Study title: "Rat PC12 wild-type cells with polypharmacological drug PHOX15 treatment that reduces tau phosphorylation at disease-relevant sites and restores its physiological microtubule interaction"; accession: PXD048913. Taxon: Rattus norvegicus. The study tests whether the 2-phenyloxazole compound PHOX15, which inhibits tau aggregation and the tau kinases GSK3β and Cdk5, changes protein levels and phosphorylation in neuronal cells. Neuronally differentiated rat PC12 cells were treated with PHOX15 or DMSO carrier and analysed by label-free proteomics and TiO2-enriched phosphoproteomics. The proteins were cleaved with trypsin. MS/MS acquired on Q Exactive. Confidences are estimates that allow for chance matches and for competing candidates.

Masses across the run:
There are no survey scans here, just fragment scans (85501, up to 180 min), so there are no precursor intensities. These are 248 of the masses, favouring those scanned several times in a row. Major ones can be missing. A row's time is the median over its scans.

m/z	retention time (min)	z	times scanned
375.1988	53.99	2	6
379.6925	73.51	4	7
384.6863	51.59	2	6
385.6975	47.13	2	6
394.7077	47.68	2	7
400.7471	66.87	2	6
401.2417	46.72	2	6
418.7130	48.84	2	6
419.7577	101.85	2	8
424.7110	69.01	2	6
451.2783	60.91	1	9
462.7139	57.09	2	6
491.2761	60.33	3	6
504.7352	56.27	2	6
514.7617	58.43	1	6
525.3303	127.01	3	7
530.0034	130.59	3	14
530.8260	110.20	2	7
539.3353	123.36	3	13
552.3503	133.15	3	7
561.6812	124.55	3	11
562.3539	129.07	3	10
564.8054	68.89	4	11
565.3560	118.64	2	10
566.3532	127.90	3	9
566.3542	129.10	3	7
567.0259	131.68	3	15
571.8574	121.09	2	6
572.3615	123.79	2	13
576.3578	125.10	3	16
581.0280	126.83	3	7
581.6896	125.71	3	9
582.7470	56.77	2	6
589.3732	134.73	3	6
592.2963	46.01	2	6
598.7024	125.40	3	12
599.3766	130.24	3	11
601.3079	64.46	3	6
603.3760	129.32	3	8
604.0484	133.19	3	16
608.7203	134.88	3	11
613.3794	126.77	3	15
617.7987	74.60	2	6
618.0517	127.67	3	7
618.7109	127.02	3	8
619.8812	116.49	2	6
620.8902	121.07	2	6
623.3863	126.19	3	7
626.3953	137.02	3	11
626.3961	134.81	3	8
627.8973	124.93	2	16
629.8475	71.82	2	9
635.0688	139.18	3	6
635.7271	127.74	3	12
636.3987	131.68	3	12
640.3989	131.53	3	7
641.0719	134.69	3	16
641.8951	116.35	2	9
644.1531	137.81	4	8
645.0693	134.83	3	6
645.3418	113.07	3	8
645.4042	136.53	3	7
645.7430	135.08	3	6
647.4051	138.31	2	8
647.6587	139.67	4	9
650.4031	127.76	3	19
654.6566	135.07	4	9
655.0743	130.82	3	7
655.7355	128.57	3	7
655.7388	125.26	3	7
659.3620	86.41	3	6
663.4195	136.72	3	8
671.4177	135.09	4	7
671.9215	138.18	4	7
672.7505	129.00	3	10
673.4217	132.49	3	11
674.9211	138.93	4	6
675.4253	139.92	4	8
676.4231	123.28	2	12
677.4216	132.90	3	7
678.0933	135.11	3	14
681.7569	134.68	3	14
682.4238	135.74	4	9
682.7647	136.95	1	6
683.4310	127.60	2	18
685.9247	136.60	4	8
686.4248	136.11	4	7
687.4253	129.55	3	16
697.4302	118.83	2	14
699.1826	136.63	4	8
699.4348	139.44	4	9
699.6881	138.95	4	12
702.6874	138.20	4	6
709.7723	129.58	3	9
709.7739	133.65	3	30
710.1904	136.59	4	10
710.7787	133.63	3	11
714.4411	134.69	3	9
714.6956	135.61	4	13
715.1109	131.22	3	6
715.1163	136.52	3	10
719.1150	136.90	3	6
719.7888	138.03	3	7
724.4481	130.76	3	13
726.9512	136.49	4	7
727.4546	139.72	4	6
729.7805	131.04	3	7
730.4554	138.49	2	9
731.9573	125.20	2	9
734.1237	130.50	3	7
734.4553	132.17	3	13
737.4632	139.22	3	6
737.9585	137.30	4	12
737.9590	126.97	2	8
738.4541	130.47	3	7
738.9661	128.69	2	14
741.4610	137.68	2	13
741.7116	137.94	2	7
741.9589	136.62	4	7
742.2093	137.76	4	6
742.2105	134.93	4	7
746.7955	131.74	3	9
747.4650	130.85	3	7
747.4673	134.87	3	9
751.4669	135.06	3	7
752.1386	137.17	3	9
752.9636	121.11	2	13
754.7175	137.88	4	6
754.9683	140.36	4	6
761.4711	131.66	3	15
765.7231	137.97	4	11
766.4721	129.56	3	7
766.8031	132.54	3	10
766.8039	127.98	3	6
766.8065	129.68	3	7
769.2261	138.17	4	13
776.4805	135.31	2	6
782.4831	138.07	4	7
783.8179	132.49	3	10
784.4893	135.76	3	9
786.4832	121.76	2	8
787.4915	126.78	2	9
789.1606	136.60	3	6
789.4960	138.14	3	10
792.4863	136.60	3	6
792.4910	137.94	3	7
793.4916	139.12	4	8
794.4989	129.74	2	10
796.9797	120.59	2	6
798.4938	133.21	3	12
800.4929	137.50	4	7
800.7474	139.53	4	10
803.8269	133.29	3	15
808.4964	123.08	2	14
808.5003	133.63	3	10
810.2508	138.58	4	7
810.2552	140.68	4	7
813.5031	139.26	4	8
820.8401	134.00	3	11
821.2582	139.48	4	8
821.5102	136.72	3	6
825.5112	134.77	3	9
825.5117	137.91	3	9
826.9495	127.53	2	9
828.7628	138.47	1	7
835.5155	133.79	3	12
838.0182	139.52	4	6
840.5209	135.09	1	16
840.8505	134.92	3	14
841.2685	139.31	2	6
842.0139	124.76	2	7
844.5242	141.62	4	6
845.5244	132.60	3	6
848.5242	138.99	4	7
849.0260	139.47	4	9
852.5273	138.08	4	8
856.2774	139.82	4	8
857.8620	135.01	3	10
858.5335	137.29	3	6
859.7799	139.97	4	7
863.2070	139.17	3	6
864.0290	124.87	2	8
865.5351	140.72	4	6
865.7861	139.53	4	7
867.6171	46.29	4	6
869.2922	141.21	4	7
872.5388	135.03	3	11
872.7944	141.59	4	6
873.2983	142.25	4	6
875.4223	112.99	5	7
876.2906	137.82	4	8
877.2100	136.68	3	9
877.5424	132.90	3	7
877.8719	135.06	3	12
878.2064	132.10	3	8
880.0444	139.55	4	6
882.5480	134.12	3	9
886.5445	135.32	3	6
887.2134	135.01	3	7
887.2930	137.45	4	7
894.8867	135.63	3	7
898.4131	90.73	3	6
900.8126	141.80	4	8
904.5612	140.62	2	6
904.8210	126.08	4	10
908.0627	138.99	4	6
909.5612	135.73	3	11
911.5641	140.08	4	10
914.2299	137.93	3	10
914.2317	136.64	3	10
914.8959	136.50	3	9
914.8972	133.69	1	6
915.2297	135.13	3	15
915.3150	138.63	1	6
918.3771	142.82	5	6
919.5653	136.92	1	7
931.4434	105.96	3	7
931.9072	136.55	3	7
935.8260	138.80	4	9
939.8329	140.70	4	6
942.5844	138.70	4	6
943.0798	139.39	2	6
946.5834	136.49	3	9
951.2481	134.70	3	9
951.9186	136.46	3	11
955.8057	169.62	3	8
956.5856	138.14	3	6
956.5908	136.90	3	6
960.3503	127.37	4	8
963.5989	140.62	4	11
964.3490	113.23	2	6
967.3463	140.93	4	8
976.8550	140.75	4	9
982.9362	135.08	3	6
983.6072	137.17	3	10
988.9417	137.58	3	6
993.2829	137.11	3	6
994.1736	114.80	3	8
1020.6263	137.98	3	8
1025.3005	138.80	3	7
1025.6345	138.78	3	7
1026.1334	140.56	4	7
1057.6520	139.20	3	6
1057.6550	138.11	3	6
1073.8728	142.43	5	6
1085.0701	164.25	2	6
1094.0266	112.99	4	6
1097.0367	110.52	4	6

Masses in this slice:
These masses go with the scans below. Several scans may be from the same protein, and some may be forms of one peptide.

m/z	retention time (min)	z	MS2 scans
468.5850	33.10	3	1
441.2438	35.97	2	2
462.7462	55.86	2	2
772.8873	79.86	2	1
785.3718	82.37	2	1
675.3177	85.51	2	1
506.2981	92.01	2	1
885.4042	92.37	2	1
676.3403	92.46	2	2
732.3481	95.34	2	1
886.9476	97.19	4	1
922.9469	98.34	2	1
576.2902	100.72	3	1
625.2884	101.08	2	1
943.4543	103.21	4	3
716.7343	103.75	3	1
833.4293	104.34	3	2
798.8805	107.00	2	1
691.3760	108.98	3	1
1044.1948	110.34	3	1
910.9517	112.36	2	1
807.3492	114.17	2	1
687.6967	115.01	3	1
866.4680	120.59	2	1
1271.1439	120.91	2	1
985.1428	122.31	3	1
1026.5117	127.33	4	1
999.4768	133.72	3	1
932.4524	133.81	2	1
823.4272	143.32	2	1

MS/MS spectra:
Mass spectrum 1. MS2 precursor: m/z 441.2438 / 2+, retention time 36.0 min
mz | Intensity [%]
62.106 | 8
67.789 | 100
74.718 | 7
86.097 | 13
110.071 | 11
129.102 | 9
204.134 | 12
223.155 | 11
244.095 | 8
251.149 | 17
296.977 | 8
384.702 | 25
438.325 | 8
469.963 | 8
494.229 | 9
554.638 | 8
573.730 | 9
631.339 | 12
Putative IDs:
1) LHDQLAGK (confidence 98%)
Fragment annotation:
- immonium L/I, 86.097
- immonium H, 110.071
- y1-18, 129.102
- y2, 204.134
- a2, 223.155
- b2, 251.149
- y7^2, 384.702
- b4, 494.229
- y6, 631.339

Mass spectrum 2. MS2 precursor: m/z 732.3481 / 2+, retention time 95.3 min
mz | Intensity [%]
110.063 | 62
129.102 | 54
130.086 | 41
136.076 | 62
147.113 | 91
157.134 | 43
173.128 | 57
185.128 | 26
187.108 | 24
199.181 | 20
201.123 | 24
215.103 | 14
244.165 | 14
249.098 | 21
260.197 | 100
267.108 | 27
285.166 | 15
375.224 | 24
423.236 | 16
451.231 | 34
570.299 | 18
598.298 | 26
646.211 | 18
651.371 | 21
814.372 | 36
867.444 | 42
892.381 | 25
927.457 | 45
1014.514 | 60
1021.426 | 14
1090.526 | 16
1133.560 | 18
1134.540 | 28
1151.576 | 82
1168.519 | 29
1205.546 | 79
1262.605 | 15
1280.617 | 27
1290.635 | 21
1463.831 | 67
Putative IDs:
1) DVEFEVVGDTPEK (confidence 60%)
2) something else (confidence 40%)
Fragment annotation:
- y1-18, 129.102
- y1-17, 130.086
- y1, 147.113
- a2, 187.108
- b2, 215.103
Further peaks fit a co-eluting peptide: ALEHFTDLYDIK [z=2] - b2 185.128, y2 260.197, y3 375.224, b4 451.231, b5 598.298, y5 651.371, b7 814.372, y7 867.444, b8 927.457, y8 1014.514, b9 1090.526, y9 1151.576, b10 1205.546, y10 1280.617

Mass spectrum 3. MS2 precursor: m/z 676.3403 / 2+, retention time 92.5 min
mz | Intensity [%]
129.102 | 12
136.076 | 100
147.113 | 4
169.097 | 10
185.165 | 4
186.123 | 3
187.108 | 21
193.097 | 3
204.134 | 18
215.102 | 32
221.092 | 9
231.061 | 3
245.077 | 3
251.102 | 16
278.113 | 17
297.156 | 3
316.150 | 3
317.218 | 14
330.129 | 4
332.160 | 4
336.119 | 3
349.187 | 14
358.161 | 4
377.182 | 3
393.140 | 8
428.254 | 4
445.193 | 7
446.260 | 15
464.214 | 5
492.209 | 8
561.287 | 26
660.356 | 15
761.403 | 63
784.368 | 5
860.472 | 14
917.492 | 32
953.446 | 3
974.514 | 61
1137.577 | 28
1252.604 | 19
Putative IDs:
1) VDYGGVTVDELGK (confidence 99%)
Fragment annotation:
- y1-18, 129.102
- immonium Y, 136.076
- y1, 147.113
- y2-18, 186.123
- a2, 187.108
- YG-28 internal, 193.097
- y2, 204.134
- b2, 215.102
- YG internal, 221.092
- DE internal, 245.077
- YGG internal, 278.113
- TVD internal, 316.150
- y3, 317.218
- DYG internal, 336.119
- DEL internal, 358.161
- YGGV internal, 377.182
- DYGG internal, 393.140
- y4-18, 428.254
- TVDE internal, 445.193
- y4, 446.260
- a5, 464.214
- b5, 492.209
- y5, 561.287
- y6, 660.356
- y7, 761.403
- y8, 860.472
- y9, 917.492
- y10, 974.514
- y11, 1137.577
- y12, 1252.604

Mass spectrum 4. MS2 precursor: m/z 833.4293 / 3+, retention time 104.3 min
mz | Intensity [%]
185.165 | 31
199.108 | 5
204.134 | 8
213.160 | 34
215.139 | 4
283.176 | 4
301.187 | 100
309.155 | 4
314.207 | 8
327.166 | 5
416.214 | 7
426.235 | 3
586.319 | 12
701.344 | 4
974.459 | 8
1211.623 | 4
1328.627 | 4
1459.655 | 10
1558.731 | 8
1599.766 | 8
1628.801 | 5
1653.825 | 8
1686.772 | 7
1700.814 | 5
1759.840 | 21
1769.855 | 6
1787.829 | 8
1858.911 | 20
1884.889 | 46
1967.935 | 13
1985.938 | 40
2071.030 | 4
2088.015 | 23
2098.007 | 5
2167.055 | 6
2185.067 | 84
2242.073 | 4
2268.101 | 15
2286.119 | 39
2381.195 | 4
Putative IDs:
1) VLTPTQVMNRPSSISWDGLDPGK (confidence 99%)
Fragment annotation:
- a2, 185.165
- TP internal, 199.108
- y2, 204.134
- b2, 213.160
- LT internal, 215.139
- y3-18, 283.176
- y3, 301.187
- PTQ-18 internal, 309.155
- b3, 314.207
- PTQ internal, 327.166
- y4, 416.214
- PTQV internal, 426.235
- y6, 586.319
- y7, 701.344
- y9, 974.459
- y15, 1628.801
- y16, 1759.840
- y17, 1858.911
- y19, 2088.015
- y20-18, 2167.055
- y20, 2185.067
- y21-18, 2268.101
- y21, 2286.119
- y22-18, 2381.195

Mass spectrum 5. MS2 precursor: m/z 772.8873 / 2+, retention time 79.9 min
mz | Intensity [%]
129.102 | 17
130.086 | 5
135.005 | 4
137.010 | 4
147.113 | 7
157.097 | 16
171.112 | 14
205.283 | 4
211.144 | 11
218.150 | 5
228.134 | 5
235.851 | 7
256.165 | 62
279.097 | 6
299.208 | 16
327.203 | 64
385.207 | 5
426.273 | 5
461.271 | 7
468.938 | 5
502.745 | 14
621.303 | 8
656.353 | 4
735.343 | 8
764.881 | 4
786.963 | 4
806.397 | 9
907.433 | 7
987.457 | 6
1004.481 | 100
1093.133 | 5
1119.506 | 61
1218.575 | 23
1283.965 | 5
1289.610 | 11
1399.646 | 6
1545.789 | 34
Putative IDs:
1) GVVAVDPTANC(cam)GSGLK (confidence 99%)
Fragment annotation:
- a2, 129.102
- y1-17, 130.086
- y1, 147.113
- b2, 157.097
- VA internal, 171.112
- b3, 256.165
- y3-18, 299.208
- b4, 327.203
- VAVD internal, 385.207
- b5, 426.273
- y5, 461.271
- y10^2, 502.745
- y6, 621.303
- y7, 735.343
- y9, 907.433
- y10-17, 987.457
- y10, 1004.481
- y11, 1119.506
- y12, 1218.575
- y13, 1289.610

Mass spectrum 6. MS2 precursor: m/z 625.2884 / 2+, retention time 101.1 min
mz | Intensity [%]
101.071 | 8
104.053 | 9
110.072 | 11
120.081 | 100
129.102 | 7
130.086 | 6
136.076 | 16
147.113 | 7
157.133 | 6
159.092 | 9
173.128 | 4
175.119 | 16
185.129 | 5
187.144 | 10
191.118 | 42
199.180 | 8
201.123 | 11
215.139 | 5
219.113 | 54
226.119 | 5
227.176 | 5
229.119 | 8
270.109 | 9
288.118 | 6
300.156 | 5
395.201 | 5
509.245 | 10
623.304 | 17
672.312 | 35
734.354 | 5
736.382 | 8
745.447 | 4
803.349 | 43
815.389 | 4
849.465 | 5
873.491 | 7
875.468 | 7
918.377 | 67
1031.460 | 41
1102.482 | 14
Putative IDs:
1) FALDMYNYGR (confidence 99%)
Fragment annotation:
- immonium M, 104.053
- immonium F, 120.081
- immonium Y, 136.076
- AL-28 internal, 157.133
- y1, 175.119
- AL internal, 185.129
- a2, 191.118
- LD-28 internal, 201.123
- b2, 219.113
- LD internal, 229.119
- ALD internal, 300.156
- y3, 395.201
- y4, 509.245
- y5, 672.312
- y6, 803.349
- y7, 918.377
- y8, 1031.460

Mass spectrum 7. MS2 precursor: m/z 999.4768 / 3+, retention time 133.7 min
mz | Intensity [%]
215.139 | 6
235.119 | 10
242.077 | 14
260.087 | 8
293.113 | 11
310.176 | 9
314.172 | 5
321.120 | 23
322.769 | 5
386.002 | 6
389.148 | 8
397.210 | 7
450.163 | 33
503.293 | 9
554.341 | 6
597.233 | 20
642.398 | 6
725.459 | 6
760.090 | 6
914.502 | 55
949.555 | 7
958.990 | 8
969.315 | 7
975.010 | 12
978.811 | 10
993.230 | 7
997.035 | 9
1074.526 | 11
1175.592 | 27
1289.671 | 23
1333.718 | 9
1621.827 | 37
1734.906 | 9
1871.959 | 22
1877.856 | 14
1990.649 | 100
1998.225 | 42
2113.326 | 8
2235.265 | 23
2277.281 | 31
Putative IDs:
1) (carb)-NYEFMWNPHLGYILTC(cam)PSNLGTGLR (confidence 40%)
2) something else (confidence 60%)
Fragment annotation:
- b2, 321.120
- b3, 450.163
- y5, 503.293
- b4, 597.233
- y9, 914.502
- y10, 1074.526
- y11, 1175.592
- y15, 1621.827
- y16, 1734.906
- y17, 1871.959

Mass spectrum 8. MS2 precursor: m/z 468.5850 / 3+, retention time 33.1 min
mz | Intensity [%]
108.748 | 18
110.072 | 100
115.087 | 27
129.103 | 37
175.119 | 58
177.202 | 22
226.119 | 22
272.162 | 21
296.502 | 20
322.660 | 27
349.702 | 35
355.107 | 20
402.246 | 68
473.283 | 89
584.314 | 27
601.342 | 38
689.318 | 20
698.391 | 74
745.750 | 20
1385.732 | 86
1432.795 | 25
Putative IDs:
1) QSHKPQPQAGAVR (confidence 90%)
Fragment annotation:
- immonium H, 110.072
- y1, 175.119
- PQ internal, 226.119
- y7^2, 349.702
- y4, 402.246
- y5, 473.283
- y6-17, 584.314
- y6, 601.342
- y7, 698.391

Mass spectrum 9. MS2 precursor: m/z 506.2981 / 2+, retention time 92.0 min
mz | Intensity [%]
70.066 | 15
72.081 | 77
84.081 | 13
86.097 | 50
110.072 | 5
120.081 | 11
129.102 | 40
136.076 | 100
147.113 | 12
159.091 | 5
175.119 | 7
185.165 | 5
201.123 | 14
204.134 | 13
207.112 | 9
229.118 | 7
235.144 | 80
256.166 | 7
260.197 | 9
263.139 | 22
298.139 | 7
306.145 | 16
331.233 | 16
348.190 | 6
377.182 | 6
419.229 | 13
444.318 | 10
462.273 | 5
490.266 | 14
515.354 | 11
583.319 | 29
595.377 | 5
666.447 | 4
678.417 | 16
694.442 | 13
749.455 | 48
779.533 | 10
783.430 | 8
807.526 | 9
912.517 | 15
Putative IDs:
1) VYAYALALK (confidence 99%)
Fragment annotation:
- immonium V, 72.081
- immonium K-17, 84.081
- immonium L/I, 86.097
- y1-18, 129.102
- immonium Y, 136.076
- y1, 147.113
- a2, 235.144
- ALA internal, 256.166
- y2, 260.197
- b2, 263.139
- AYA internal, 306.145
- y3, 331.233
- YAL internal, 348.190
- AYAL internal, 419.229
- y4, 444.318
- y5, 515.354
- y6, 678.417
- y7, 749.455
- y8, 912.517

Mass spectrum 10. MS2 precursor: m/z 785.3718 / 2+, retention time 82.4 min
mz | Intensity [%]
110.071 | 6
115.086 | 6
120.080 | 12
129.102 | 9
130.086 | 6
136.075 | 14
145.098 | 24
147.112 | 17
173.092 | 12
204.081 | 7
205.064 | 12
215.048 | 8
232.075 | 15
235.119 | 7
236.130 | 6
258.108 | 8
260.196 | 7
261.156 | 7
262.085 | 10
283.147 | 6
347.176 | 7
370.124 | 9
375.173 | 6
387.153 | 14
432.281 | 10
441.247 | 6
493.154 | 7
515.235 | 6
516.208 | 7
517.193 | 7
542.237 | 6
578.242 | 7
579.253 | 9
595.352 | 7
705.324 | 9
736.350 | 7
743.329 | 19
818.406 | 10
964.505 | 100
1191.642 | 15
Putative IDs:
1) AC(cam)M(ox)GGLPSNAYTAIK (confidence 99%)
Fragment annotation:
- y1-18, 129.102
- y1-17, 130.086
- immonium Y, 136.075
- TA-28 internal, 145.098
- y1, 147.112
- TA internal, 173.092
- a2, 204.081
- M(ox)G internal, 205.064
- b2, 232.075
- y2, 260.196
- M(ox)GG internal, 262.085
- y4, 432.281
- b5, 493.154
- b6-64, 542.237
- y5, 595.352
- y9, 964.505
- y12, 1191.642

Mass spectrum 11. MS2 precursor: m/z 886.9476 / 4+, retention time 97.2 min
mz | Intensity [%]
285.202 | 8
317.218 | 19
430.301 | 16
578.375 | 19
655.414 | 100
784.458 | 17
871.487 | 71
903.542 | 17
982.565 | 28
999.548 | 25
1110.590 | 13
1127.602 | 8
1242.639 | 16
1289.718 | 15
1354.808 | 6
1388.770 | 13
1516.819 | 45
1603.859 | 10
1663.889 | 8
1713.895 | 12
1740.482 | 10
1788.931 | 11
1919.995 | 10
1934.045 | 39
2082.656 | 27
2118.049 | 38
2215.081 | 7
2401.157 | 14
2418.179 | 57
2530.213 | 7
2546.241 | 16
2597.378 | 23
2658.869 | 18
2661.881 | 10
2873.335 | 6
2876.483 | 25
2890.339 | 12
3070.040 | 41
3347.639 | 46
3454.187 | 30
Putative IDs:
1) RKPPVPLDWAEVQSQGEEANADQQSEPQLGLK (confidence 99%)
Fragment annotation:
- b2, 285.202
- y3, 317.218
- y4, 430.301
- b5, 578.375
- y6, 655.414
- y7, 784.458
- y8, 871.487
- b8, 903.542
- y9, 999.548
- y10-17, 1110.590
- y10, 1127.602
- y11, 1242.639
- b11, 1289.718
- b12, 1388.770
- b13, 1516.819
- b14, 1603.859
- b15-18, 1713.895
- b16, 1788.931
- b19, 2118.049
- b20-17, 2215.081
- b22-17, 2401.157
- b22, 2418.179
- b23, 2546.241
- b26-17, 2873.335
- b26, 2890.339

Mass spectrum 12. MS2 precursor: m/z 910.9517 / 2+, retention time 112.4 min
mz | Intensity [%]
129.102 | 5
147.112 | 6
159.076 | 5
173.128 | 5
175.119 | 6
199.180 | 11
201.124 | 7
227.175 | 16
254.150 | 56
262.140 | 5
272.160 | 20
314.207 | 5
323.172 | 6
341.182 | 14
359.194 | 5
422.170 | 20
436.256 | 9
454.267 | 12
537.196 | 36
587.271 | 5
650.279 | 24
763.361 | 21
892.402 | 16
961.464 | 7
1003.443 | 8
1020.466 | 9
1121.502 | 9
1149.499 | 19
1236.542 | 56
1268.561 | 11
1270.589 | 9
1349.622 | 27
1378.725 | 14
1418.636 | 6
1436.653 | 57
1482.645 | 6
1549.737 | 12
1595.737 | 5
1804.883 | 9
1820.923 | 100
Putative IDs:
1) GTLLSLSEQELLDC(cam)DK (confidence 99%)
Fragment annotation:
- y1-18, 129.102
- y1, 147.112
- b2, 159.076
- LS-28 internal, 173.128
- LS internal, 201.124
- b3-18, 254.150
- y2, 262.140
- b3, 272.160
- LLS internal, 314.207
- y3, 422.170
- b5-18, 454.267
- y4, 537.196
- y5, 650.279
- y6, 763.361
- y7, 892.402
- y8-17, 1003.443
- y8, 1020.466
- y9, 1149.499
- y10, 1236.542
- y11, 1349.622
- y12-18, 1418.636
- y12, 1436.653
- y13, 1549.737
Further peaks fit a co-eluting peptide: LILDVFC(cam)GSQMHFVR [z=2] - y1 175.119, b2 227.175, y8 961.464, y9 1121.502, y10 1268.561, y13 1595.737

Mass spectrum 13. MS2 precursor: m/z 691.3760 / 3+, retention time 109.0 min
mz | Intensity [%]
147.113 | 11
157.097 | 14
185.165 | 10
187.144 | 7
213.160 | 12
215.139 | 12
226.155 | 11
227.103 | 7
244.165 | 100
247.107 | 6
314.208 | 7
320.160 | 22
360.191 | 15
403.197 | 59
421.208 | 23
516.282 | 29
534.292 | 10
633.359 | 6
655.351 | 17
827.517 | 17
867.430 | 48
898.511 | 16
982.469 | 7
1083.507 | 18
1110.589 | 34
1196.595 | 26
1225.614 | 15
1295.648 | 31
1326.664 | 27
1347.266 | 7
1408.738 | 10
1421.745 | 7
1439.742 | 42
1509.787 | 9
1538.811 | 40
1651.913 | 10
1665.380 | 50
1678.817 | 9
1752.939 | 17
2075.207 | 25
Putative IDs:
1) (carb)-LYTLVLTDPDAPSRKDPK (confidence 85%)
2) something else (confidence 15%)
Fragment annotation:
- y1, 147.113
- b1, 157.097
- LV-28 internal, 185.165
- TL-28 internal, 187.144
- LV internal, 213.160
- TL internal, 215.139
- y2-18, 226.155
- y2, 244.165
- TLV internal, 314.208
- b2, 320.160
- b3-18, 403.197
- b3, 421.208
- b4-18, 516.282
- b4, 534.292
- b5, 633.359
- y8, 898.511
- y10, 1110.589
- y11, 1225.614
- y12, 1326.664
- y13-18, 1421.745
- y13, 1439.742
- y14, 1538.811
- y15, 1651.913
- y16, 1752.939

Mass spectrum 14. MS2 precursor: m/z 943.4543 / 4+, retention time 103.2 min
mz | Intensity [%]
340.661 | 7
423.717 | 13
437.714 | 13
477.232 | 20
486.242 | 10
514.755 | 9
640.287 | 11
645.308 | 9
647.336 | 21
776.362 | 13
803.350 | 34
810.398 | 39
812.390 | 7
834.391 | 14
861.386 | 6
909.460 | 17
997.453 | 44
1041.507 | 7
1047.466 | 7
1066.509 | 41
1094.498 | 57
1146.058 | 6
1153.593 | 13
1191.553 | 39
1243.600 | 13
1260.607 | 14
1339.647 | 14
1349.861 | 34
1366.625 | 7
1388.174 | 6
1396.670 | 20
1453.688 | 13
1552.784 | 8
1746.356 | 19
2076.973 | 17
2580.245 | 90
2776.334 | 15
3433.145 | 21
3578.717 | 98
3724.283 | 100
Putative IDs:
1) YGPQYGHPPPPPPPPDYGPHADSPVLMVYGLDQSK (confidence 90%)
Fragment annotation:
- y4, 477.232
- y6, 647.336
- b7, 803.350
- y7, 810.398
- y8, 909.460
- b9, 997.453
- a10, 1066.509
- b10, 1094.498
- y10, 1153.593
- b11, 1191.553
- y19, 2076.973
- y24, 2580.245

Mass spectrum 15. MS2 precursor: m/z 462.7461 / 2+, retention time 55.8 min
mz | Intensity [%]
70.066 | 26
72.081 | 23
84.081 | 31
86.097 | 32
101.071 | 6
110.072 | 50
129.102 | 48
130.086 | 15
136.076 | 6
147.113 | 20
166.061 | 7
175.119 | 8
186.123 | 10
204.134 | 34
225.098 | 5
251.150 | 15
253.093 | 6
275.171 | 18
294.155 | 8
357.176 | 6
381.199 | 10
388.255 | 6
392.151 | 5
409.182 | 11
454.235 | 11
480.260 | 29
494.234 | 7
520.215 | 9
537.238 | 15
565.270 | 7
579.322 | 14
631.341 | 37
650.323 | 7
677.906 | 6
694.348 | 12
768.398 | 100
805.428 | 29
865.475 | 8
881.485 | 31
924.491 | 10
Against scan 1, this peptide measures about 43.00 Da heavier. Recurring here: scan 1's y2 and y6. Moved by the same mass: that scan's b2 to 294.155, b4 to 537.238.
Putative IDs:
1) (carb)-LHDQLAGK (confidence 90%)
Fragment annotation:
- immonium K-17, 84.081
- immonium L/I, 86.097
- immonium Q, 101.071
- immonium H, 110.072
- a1, 129.102
- y1-17, 130.086
- y1, 147.113
- y2-18, 186.123
- y2, 204.134
- HD-28 internal, 225.098
- HD internal, 253.093
- y3, 275.171
- b2, 294.155
- DQL internal, 357.176
- y4, 388.255
- b3, 409.182
- precursor-17^2, 454.235
- HDQL internal, 494.234
- b4-17, 520.215
- b4, 537.238
- y6, 631.341
- b5, 650.323
- y7, 768.398
- precursor, 924.491

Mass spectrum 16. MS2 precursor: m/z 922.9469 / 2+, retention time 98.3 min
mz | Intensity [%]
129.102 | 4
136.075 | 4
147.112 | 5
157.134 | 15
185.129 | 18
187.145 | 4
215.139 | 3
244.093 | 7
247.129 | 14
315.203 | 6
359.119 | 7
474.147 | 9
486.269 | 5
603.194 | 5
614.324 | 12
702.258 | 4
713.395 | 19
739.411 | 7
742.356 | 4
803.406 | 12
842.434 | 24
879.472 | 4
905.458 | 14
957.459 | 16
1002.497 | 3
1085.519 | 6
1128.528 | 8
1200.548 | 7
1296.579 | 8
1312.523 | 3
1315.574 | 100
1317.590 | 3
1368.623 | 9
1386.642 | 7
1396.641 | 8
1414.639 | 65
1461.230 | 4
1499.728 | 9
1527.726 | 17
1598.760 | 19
Putative IDs:
1) SRLEQVEDQDDVIALD (confidence 99%)
Fragment annotation:
- IA-28 internal, 157.134
- IA internal, 185.129
- DQ internal, 244.093
- y2, 247.129
- DQD internal, 359.119
- DQDD internal, 474.147
- b4, 486.269
- b5, 614.324
- b6, 713.395
- y7-18, 742.356
- b7, 842.434
- b8, 957.459
- b9, 1085.519
- b10, 1200.548
- b11, 1315.574
- a12, 1386.642
- b12-18, 1396.641
- b12, 1414.639
- a13, 1499.728
- b13, 1527.726
- b14, 1598.760

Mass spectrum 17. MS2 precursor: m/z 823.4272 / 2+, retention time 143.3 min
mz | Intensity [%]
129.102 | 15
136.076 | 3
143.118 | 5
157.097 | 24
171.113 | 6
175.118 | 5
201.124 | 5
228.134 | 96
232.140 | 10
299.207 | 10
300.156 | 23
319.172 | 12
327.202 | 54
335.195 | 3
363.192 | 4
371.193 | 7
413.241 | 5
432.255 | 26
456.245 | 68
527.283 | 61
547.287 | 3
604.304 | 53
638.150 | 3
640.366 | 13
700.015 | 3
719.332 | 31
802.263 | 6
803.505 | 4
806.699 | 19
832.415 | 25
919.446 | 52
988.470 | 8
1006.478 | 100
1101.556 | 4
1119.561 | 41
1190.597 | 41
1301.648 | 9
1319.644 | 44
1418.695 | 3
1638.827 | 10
Putative IDs:
1) (carb)-LAVEALSSLDGDLSGR (confidence 90%)
Fragment annotation:
- a1, 129.102
- AV-28 internal, 143.118
- b1, 157.097
- AV internal, 171.113
- y1, 175.118
- LS internal, 201.124
- b2, 228.134
- y2, 232.140
- a3, 299.207
- AVE internal, 300.156
- y3, 319.172
- b3, 327.202
- AVEA internal, 371.193
- VEAL internal, 413.241
- y4, 432.255
- b4, 456.245
- b5, 527.283
- y5, 547.287
- y6, 604.304
- b6, 640.366
- y7, 719.332
- y8, 832.415
- y9, 919.446
- y10-18, 988.470
- y10, 1006.478
- y11-18, 1101.556
- y11, 1119.561
- y12, 1190.597
- y13, 1319.644

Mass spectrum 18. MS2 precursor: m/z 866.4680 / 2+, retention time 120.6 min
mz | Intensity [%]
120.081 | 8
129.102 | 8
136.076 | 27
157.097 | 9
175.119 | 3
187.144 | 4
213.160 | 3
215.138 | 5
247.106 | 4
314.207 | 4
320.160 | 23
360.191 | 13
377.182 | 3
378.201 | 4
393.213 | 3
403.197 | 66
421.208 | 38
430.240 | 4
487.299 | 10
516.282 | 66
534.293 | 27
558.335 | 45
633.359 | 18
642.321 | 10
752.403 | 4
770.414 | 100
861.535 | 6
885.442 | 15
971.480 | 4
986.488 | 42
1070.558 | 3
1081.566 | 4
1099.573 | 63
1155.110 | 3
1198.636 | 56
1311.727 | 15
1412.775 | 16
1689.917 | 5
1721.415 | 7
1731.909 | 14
Against scan 13, this peptide measures about 340.18 Da lighter. Shared peaks include scan 13's b1, b2, b3, b4 and b5. Shifted by that mass: scan 13's y8 to 558.335 (y5 here), y10 to 770.414 (y7 here), y11 to 885.442 (y8 here), y12 to 986.488 (y9 here), y13 to 1099.573 (y10 here).
Putative IDs:
1) (carb)-LYTLVLTDPDAPSRK (confidence 90%)
Fragment annotation:
- a1, 129.102
- immonium Y, 136.076
- b1, 157.097
- TL-28 internal, 187.144
- LV internal, 213.160
- TL internal, 215.138
- TLV internal, 314.207
- b2, 320.160
- YTL-18 internal, 360.191
- YTL internal, 378.201
- a3, 393.213
- b3-18, 403.197
- b3, 421.208
- y4, 487.299
- b4-18, 516.282
- b4, 534.293
- y5, 558.335
- b5, 633.359
- y7-18, 752.403
- y7, 770.414
- y8, 885.442
- y9, 986.488
- y10-18, 1081.566
- y10, 1099.573
- y11, 1198.636
- y12, 1311.727
- y13, 1412.775

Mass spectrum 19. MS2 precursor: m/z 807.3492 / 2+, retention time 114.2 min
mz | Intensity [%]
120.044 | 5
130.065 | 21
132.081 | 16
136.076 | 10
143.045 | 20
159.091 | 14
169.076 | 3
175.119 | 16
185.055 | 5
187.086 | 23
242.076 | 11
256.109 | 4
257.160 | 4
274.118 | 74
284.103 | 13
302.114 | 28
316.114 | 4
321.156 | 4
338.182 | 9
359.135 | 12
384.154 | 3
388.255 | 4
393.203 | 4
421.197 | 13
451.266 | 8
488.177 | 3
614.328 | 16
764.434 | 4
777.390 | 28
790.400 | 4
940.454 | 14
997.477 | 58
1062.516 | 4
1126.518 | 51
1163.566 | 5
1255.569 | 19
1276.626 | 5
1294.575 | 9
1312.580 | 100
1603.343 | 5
Putative IDs:
1) DWGEEGYYYLYR (confidence 99%)
Fragment annotation:
- immonium Y, 136.076
- immonium W, 159.091
- y1, 175.119
- a2, 274.118
- b2-18, 284.103
- b2, 302.114
- GEE internal, 316.114
- y2-17, 321.156
- y2, 338.182
- b3, 359.135
- GYY internal, 384.154
- y3, 451.266
- b4, 488.177
- y4, 614.328
- y5, 777.390
- y6, 940.454
- y7, 997.477
- y8, 1126.518
- y9, 1255.569
- y10-18, 1294.575
- y10, 1312.580

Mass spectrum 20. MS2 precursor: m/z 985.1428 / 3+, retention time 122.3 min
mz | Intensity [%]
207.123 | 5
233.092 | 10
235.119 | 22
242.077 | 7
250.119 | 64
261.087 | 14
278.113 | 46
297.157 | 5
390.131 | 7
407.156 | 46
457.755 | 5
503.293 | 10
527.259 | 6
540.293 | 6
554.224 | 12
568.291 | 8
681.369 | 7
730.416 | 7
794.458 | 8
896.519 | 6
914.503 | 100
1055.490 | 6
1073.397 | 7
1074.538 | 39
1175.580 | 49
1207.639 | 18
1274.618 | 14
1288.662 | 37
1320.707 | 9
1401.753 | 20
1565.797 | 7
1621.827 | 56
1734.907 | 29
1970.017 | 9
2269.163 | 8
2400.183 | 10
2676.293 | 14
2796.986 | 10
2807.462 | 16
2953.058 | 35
Putative IDs:
1) NYEFMWNPHLGYILTC(cam)PSNLGTGLR (confidence 99%)
Fragment annotation:
- PH-28 internal, 207.123
- PH internal, 235.119
- a2, 250.119
- b2-17, 261.087
- b2, 278.113
- b3-17, 390.131
- b3, 407.156
- y9^2, 457.755
- y5, 503.293
- b4, 554.224
- PHLGYI internal, 681.369
- y7, 730.416
- y9, 914.503
- y10, 1074.538
- y11, 1175.580
- y12, 1288.662
- y13, 1401.753
- y15, 1621.827
- y16, 1734.907
- y20, 2269.163
- y21, 2400.183
- y23, 2676.293

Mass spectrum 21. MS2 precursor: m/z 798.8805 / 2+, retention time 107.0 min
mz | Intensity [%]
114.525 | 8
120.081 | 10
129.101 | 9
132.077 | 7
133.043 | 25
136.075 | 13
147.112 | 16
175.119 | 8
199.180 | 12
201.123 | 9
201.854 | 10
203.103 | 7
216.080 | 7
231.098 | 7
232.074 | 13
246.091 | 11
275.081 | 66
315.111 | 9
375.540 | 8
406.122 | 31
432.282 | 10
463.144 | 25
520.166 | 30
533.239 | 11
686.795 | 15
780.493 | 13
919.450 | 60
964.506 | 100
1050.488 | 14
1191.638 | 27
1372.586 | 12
Relative to scan 10, the neutral mass is about 27.02 Da heavier. Recurring here: scan 10's y1, y4, y9 and y12. Moved by the same mass: that scan's b5 to 520.166.
Putative IDs:
1) (carb)-AC(cam)MGGLPSNAYTAIK (confidence 90%)
Fragment annotation:
- y1-18, 129.101
- immonium C(cam), 133.043
- immonium Y, 136.075
- y1, 147.112
- MGG internal, 246.091
- b2, 275.081
- b3, 406.122
- y4, 432.282
- b4, 463.144
- b5, 520.166
- PSNAY internal, 533.239
- y9, 964.506
- y12, 1191.638

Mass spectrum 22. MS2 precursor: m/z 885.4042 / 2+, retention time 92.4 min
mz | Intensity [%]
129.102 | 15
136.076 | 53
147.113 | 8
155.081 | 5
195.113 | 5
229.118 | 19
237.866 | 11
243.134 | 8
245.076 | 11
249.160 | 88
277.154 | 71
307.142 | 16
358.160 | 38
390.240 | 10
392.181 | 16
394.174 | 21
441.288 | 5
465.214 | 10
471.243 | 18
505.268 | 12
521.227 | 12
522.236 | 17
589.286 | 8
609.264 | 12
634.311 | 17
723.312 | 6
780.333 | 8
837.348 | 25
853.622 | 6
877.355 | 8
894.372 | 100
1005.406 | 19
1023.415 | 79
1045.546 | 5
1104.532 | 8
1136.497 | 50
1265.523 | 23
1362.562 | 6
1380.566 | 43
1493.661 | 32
Putative IDs:
1) LYLDELEGGGNSGASC(cam)K (confidence 99%)
Fragment annotation:
- y1-18, 129.102
- immonium Y, 136.076
- y1, 147.113
- LD internal, 229.118
- EL internal, 243.134
- DE internal, 245.076
- a2, 249.160
- b2, 277.154
- y2, 307.142
- LDE internal, 358.160
- b3, 390.240
- YLD internal, 392.181
- y3, 394.174
- y4, 465.214
- LDEL internal, 471.243
- b4, 505.268
- YLDE internal, 521.227
- y5, 522.236
- y6, 609.264
- b5, 634.311
- y7, 723.312
- y8, 780.333
- y9, 837.348
- y10-17, 877.355
- y10, 894.372
- y11-18, 1005.406
- y11, 1023.415
- y12, 1136.497
- y13, 1265.523
- y14-18, 1362.562
- y14, 1380.566
- y15, 1493.661

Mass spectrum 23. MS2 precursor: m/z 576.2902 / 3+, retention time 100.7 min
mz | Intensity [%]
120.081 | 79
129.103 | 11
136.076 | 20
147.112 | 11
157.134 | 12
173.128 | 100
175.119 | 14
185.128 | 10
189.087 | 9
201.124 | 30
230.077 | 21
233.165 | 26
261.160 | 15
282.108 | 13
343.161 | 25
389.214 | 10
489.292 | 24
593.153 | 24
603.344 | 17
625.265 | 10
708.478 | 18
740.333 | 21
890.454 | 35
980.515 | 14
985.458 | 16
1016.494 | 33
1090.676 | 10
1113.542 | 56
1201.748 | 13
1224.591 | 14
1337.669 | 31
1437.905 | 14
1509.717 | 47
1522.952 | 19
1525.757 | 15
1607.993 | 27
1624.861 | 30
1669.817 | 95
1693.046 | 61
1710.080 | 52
Putative IDs:
1) SINDLAPPEWDWRK (confidence 90%)
Fragment annotation:
- y1-18, 129.103
- y1, 147.112
- a2, 173.128
- b2, 201.124
- IND internal, 343.161
- y3, 489.292
- y7, 1016.494
- y8, 1113.542
- y12-17, 1509.717
Further peaks fit a co-eluting peptide: DRSSFFVNGLTLGGQK [z=3] - y4 389.214, y6 603.344, b6 740.333, b11 1224.591

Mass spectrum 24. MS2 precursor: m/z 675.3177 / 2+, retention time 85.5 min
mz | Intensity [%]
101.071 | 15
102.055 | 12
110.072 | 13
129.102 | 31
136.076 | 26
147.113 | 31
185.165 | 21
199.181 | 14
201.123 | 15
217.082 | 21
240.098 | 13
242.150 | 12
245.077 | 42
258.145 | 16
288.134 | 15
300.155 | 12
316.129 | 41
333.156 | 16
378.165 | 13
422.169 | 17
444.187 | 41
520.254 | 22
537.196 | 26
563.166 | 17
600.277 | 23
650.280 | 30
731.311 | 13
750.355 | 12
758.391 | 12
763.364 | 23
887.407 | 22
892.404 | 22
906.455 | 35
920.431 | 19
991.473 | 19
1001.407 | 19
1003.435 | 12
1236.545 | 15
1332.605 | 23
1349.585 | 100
Compared with scan 12, the neutral mass is about 471.27 Da lighter. Recurring here: scan 12's y1, y3, y4, y5, y6, y7 and y10.
Putative IDs:
1) LSEQELLDC(cam)DK (confidence 99%)
Fragment annotation:
- immonium Q, 101.071
- immonium E, 102.055
- y1-18, 129.102
- y1, 147.113
- b2, 201.123
- y3, 422.169
- y4, 537.196
- y5, 650.280
- y6, 763.364
- y7, 892.404
- y8-17, 1003.435
- y10, 1236.545

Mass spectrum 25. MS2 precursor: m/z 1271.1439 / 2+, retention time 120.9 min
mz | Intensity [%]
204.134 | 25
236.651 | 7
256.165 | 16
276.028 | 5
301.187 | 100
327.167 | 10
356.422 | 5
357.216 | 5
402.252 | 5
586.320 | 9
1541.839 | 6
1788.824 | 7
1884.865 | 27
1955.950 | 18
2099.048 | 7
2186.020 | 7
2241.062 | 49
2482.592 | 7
Putative IDs:
1) (carb)-VLTPTQVMNRPSSISWDGLDPGK (confidence 35%)
2) something else (confidence 65%)
Fragment annotation:
- y2, 204.134
- b2, 256.165
- y3, 301.187
- PTQ internal, 327.167
- b3, 357.216
- y6, 586.320
- b17, 1955.950

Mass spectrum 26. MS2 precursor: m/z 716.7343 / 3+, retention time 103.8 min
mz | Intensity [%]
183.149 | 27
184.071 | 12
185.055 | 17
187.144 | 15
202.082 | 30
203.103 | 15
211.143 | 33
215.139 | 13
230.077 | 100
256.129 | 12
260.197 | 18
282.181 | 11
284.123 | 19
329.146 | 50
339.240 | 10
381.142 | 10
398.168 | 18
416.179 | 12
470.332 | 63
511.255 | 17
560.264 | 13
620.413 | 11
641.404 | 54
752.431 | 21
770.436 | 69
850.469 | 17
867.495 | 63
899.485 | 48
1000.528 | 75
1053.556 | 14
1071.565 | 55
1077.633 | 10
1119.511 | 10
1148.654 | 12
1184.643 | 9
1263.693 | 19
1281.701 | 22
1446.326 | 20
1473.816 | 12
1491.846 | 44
Putative IDs:
1) NDVSLKPLPLATEEGNPLLK (confidence 99%)
Fragment annotation:
- PL-28 internal, 183.149
- y3^2, 187.144
- a2, 202.082
- PL internal, 211.143
- b2, 230.077
- y2, 260.197
- PLA internal, 282.181
- b3, 329.146
- LKP internal, 339.240
- b4-18, 398.168
- b4, 416.179
- y4, 470.332
- b5-18, 511.255
- y6, 641.404
- y7-18, 752.431
- y7, 770.436
- b8-17, 850.469
- b8, 867.495
- y8, 899.485
- y9, 1000.528
- y10-18, 1053.556
- y10, 1071.565
- b10, 1077.633
- b11, 1148.654
- y11, 1184.643
- y12-18, 1263.693
- y12, 1281.701
- y14-18, 1473.816
- y14, 1491.846

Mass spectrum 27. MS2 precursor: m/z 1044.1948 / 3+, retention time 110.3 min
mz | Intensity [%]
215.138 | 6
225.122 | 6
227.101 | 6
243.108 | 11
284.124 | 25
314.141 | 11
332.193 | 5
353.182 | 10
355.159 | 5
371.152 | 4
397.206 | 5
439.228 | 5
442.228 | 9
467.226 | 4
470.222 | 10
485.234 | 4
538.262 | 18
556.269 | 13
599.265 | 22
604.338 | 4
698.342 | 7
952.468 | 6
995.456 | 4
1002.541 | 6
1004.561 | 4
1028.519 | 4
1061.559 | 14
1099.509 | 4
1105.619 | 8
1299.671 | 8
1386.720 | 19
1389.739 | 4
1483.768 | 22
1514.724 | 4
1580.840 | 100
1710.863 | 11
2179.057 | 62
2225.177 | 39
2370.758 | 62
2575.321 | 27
Putative IDs:
1) ELQNAPDAIPESGVEPPPLDTAWVEATRK (confidence 90%)
Fragment annotation:
- a2, 215.138
- b2-18, 225.122
- PE internal, 227.101
- QN internal, 243.108
- APD internal, 284.124
- b3-18, 353.182
- APDA internal, 355.159
- PESG internal, 371.152
- PDAI internal, 397.206
- b4-18, 467.226
- PESGV internal, 470.222
- b4, 485.234
- b5-18, 538.262
- b5, 556.269
- PESGVE internal, 599.265
- y5, 604.338
- b9, 952.468
- y9, 1061.559
- y12, 1386.720
- y13, 1483.768
- y14, 1580.840
- y20, 2179.057
- y24, 2575.321

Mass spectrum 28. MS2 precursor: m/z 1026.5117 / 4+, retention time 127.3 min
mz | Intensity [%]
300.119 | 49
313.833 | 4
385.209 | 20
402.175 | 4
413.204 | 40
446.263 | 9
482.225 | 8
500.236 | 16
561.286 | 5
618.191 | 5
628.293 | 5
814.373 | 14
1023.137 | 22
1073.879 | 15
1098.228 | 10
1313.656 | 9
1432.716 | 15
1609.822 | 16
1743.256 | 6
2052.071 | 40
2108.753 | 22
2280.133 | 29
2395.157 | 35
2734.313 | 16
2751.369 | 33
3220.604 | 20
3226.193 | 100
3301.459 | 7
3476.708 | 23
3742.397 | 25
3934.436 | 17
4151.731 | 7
Putative IDs:
1) (ac)-AADISQWAGPLSLQEVDEPPQHALRVDYGGVTVDELGK (confidence 90%)
Fragment annotation:
- b3, 300.119
- a4, 385.209
- SQW internal, 402.175
- b4, 413.204
- y4, 446.263
- b5-18, 482.225
- b5, 500.236
- y5, 561.286
- b6, 628.293
- b7, 814.373
- y26^2, 1432.716
- y30^2, 1609.822
- y21, 2280.133
- y22, 2395.157
- b25-18, 2734.313
- y25, 2751.369

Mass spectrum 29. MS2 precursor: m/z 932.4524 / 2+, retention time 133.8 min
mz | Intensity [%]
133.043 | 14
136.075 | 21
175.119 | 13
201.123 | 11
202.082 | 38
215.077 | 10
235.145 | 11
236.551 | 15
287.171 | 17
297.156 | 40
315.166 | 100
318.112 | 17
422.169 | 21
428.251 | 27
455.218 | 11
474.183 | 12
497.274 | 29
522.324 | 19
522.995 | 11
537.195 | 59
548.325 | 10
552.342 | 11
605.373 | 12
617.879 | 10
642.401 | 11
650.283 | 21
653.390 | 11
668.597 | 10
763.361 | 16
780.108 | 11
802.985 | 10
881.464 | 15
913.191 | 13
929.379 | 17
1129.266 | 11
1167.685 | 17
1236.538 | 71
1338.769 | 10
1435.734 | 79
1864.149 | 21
Against scan 12, the neutral mass is about 43.00 Da heavier. The peaks in common include scan 12's y3, y4, y5, y6 and y10. Moved by the same mass: that scan's b2 to 202.082, b3 to 315.166.
Putative IDs:
1) (carb)-GTLLSLSEQELLDC(cam)DK (confidence 85%)
2) something else (confidence 15%)
Fragment annotation:
- immonium C(cam), 133.043
- LS internal, 201.123
- b2, 202.082
- a3, 287.171
- b3-18, 297.156
- b3, 315.166
- y3, 422.169
- b4, 428.251
- SEQE internal, 474.183
- b5-18, 497.274
- y4, 537.195
- y5, 650.283
- y6, 763.361
- y10, 1236.538

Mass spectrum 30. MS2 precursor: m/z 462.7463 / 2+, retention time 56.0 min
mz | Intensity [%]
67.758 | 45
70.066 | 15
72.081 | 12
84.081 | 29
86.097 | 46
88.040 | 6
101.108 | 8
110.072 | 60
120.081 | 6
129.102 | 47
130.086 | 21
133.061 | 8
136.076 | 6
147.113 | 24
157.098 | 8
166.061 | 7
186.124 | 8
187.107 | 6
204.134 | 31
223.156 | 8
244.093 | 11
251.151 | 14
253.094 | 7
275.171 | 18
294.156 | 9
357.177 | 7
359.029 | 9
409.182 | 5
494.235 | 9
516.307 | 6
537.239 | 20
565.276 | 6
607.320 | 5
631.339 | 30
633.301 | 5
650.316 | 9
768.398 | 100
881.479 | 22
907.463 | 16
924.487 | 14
The same precursor as scan 15 and at about the same time. Shared peaks include that scan's b3, b4, b5, y1, y2, y3, y6 and y7.
Putative IDs:
1) (carb)-LHDQLAGK (confidence 90%)
Fragment annotation:
- immonium K-17, 84.081
- immonium L/I, 86.097
- immonium D, 88.040
- immonium K, 101.108
- immonium H, 110.072
- a1, 129.102
- y1-17, 130.086
- y1, 147.113
- b1, 157.098
- y2-18, 186.124
- y2-17, 187.107
- y2, 204.134
- DQ internal, 244.093
- HD internal, 253.094
- y3, 275.171
- b2, 294.156
- DQL internal, 357.177
- b3, 409.182
- HDQL internal, 494.235
- y5, 516.307
- b4, 537.239
- y6, 631.339
- b5-17, 633.301
- b5, 650.316
- y7, 768.398
- precursor, 924.487

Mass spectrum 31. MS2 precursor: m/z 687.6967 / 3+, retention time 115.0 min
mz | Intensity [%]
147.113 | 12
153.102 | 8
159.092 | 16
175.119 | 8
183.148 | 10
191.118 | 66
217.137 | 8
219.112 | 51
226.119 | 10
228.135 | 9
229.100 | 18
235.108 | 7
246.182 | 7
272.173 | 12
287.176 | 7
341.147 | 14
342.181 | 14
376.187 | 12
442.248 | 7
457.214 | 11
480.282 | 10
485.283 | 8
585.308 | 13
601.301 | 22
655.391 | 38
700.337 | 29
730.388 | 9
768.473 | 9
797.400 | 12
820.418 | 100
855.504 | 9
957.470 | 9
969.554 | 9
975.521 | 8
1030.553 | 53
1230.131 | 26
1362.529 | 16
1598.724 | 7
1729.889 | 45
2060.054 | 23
Putative IDs:
1) AFLPMLDKDPLPQDFSVK (confidence 90%)
Fragment annotation:
- y1, 147.113
- a2, 191.118
- b2, 219.112
- PQ internal, 226.119
- PM internal, 229.100
- FS internal, 235.108
- y2, 246.182
- PQD internal, 341.147
- PMLD internal, 457.214
- y4, 480.282
- PMLDK internal, 585.308
- PMLDKD internal, 700.337
- y7, 820.418
- y9, 1030.553
- y15, 1729.889

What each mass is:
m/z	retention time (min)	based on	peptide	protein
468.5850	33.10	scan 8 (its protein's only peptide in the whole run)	QSHKPQPQAGAVR	Phf3 (rests on one peptide)
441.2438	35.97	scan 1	LHDQLAGK	Pebp1
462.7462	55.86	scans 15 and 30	(carb)-LHDQLAGK	Pebp1
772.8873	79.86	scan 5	GVVAVDPTANC(cam)GSGLK	Slc1a5
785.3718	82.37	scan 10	AC(cam)M(ox)GGLPSNAYTAIK	Ctsf
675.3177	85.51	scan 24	LSEQELLDC(cam)DK	Ctsf
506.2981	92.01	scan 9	VYAYALALK	Nudt5
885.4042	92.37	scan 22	LYLDELEGGGNSGASC(cam)K	Gopc
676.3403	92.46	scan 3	VDYGGVTVDELGK	Pebp1
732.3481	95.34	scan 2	DVEFEVVGDTPEK (uncertain)	Uba2, if the peptide is right
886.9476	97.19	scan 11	RKPPVPLDWAEVQSQGEEANADQQSEPQLGLK	Uba2
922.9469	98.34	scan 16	SRLEQVEDQDDVIALD	Uba2
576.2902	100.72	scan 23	SINDLAPPEWDWRK	Ctsf
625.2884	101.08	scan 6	FALDMYNYGR	Ctsf
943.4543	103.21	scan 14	YGPQYGHPPPPPPPPDYGPHADSPVLMVYGLDQSK	Hnrnpl
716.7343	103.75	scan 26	NDVSLKPLPLATEEGNPLLK	Slc1a5
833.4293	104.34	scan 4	VLTPTQVMNRPSSISWDGLDPGK	Pebp1
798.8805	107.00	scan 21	(carb)-AC(cam)MGGLPSNAYTAIK	Ctsf
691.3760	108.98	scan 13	(carb)-LYTLVLTDPDAPSRKDPK	Pebp1
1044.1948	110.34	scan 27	ELQNAPDAIPESGVEPPPLDTAWVEATRK	Gps1
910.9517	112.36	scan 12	GTLLSLSEQELLDC(cam)DK	Ctsf
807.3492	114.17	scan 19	DWGEEGYYYLYR	Ctsf
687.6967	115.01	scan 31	AFLPMLDKDPLPQDFSVK	Ctsf
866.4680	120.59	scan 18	(carb)-LYTLVLTDPDAPSRK	Pebp1
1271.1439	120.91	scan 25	(carb)-VLTPTQVMNRPSSISWDGLDPGK (only a guess)	Pebp1, if the peptide is right
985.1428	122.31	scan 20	NYEFMWNPHLGYILTC(cam)PSNLGTGLR	Ckb
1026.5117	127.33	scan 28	(ac)-AADISQWAGPLSLQEVDEPPQHALRVDYGGVTVDELGK	Pebp1
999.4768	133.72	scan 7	(carb)-NYEFMWNPHLGYILTC(cam)PSNLGTGLR (only a guess)	Ckb, if the peptide is right
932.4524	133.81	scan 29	(carb)-GTLLSLSEQELLDC(cam)DK	Ctsf
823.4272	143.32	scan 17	(carb)-LAVEALSSLDGDLSGR	Ckb

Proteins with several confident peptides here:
- Scans 1, 3, 4, 13, 15, 18, 28 and 30: 6 peptides of Phosphatidylethanolamine-binding protein 1 (Pebp1, P31044). These scans cover residues 2-80 and 180-187 of its 187 residues. Scan 25 may belong here too.
- Scans 5 and 26: 2 peptides of Neutral amino acid transporter B(0) (Slc1a5, D3ZJ25). These scans cover residues 12-27 and 517-536 of its 555 residues.
- Scans 6, 10, 12, 19, 21, 23, 24, 29 and 31: 7 peptides of Cathepsin F (Ctsf, Q499S6). These scans cover residues 47-56, 143-160, 244-257, 291-306, 310-324 and 434-445 of its 462 residues.
- Scans 11 and 16: 2 peptides of SUMO-activating enzyme subunit 2 (Uba2, B1WC32). These scans cover residues 276-307 and 624-639 of its 639 residues. Scan 2 may belong here too.
- Scans 17 and 20: 2 peptides of Creatine kinase B-type (Ckb, P07335). These scans cover residues 157-172 and 268-292 of its 381 residues. Scan 7 may belong here too.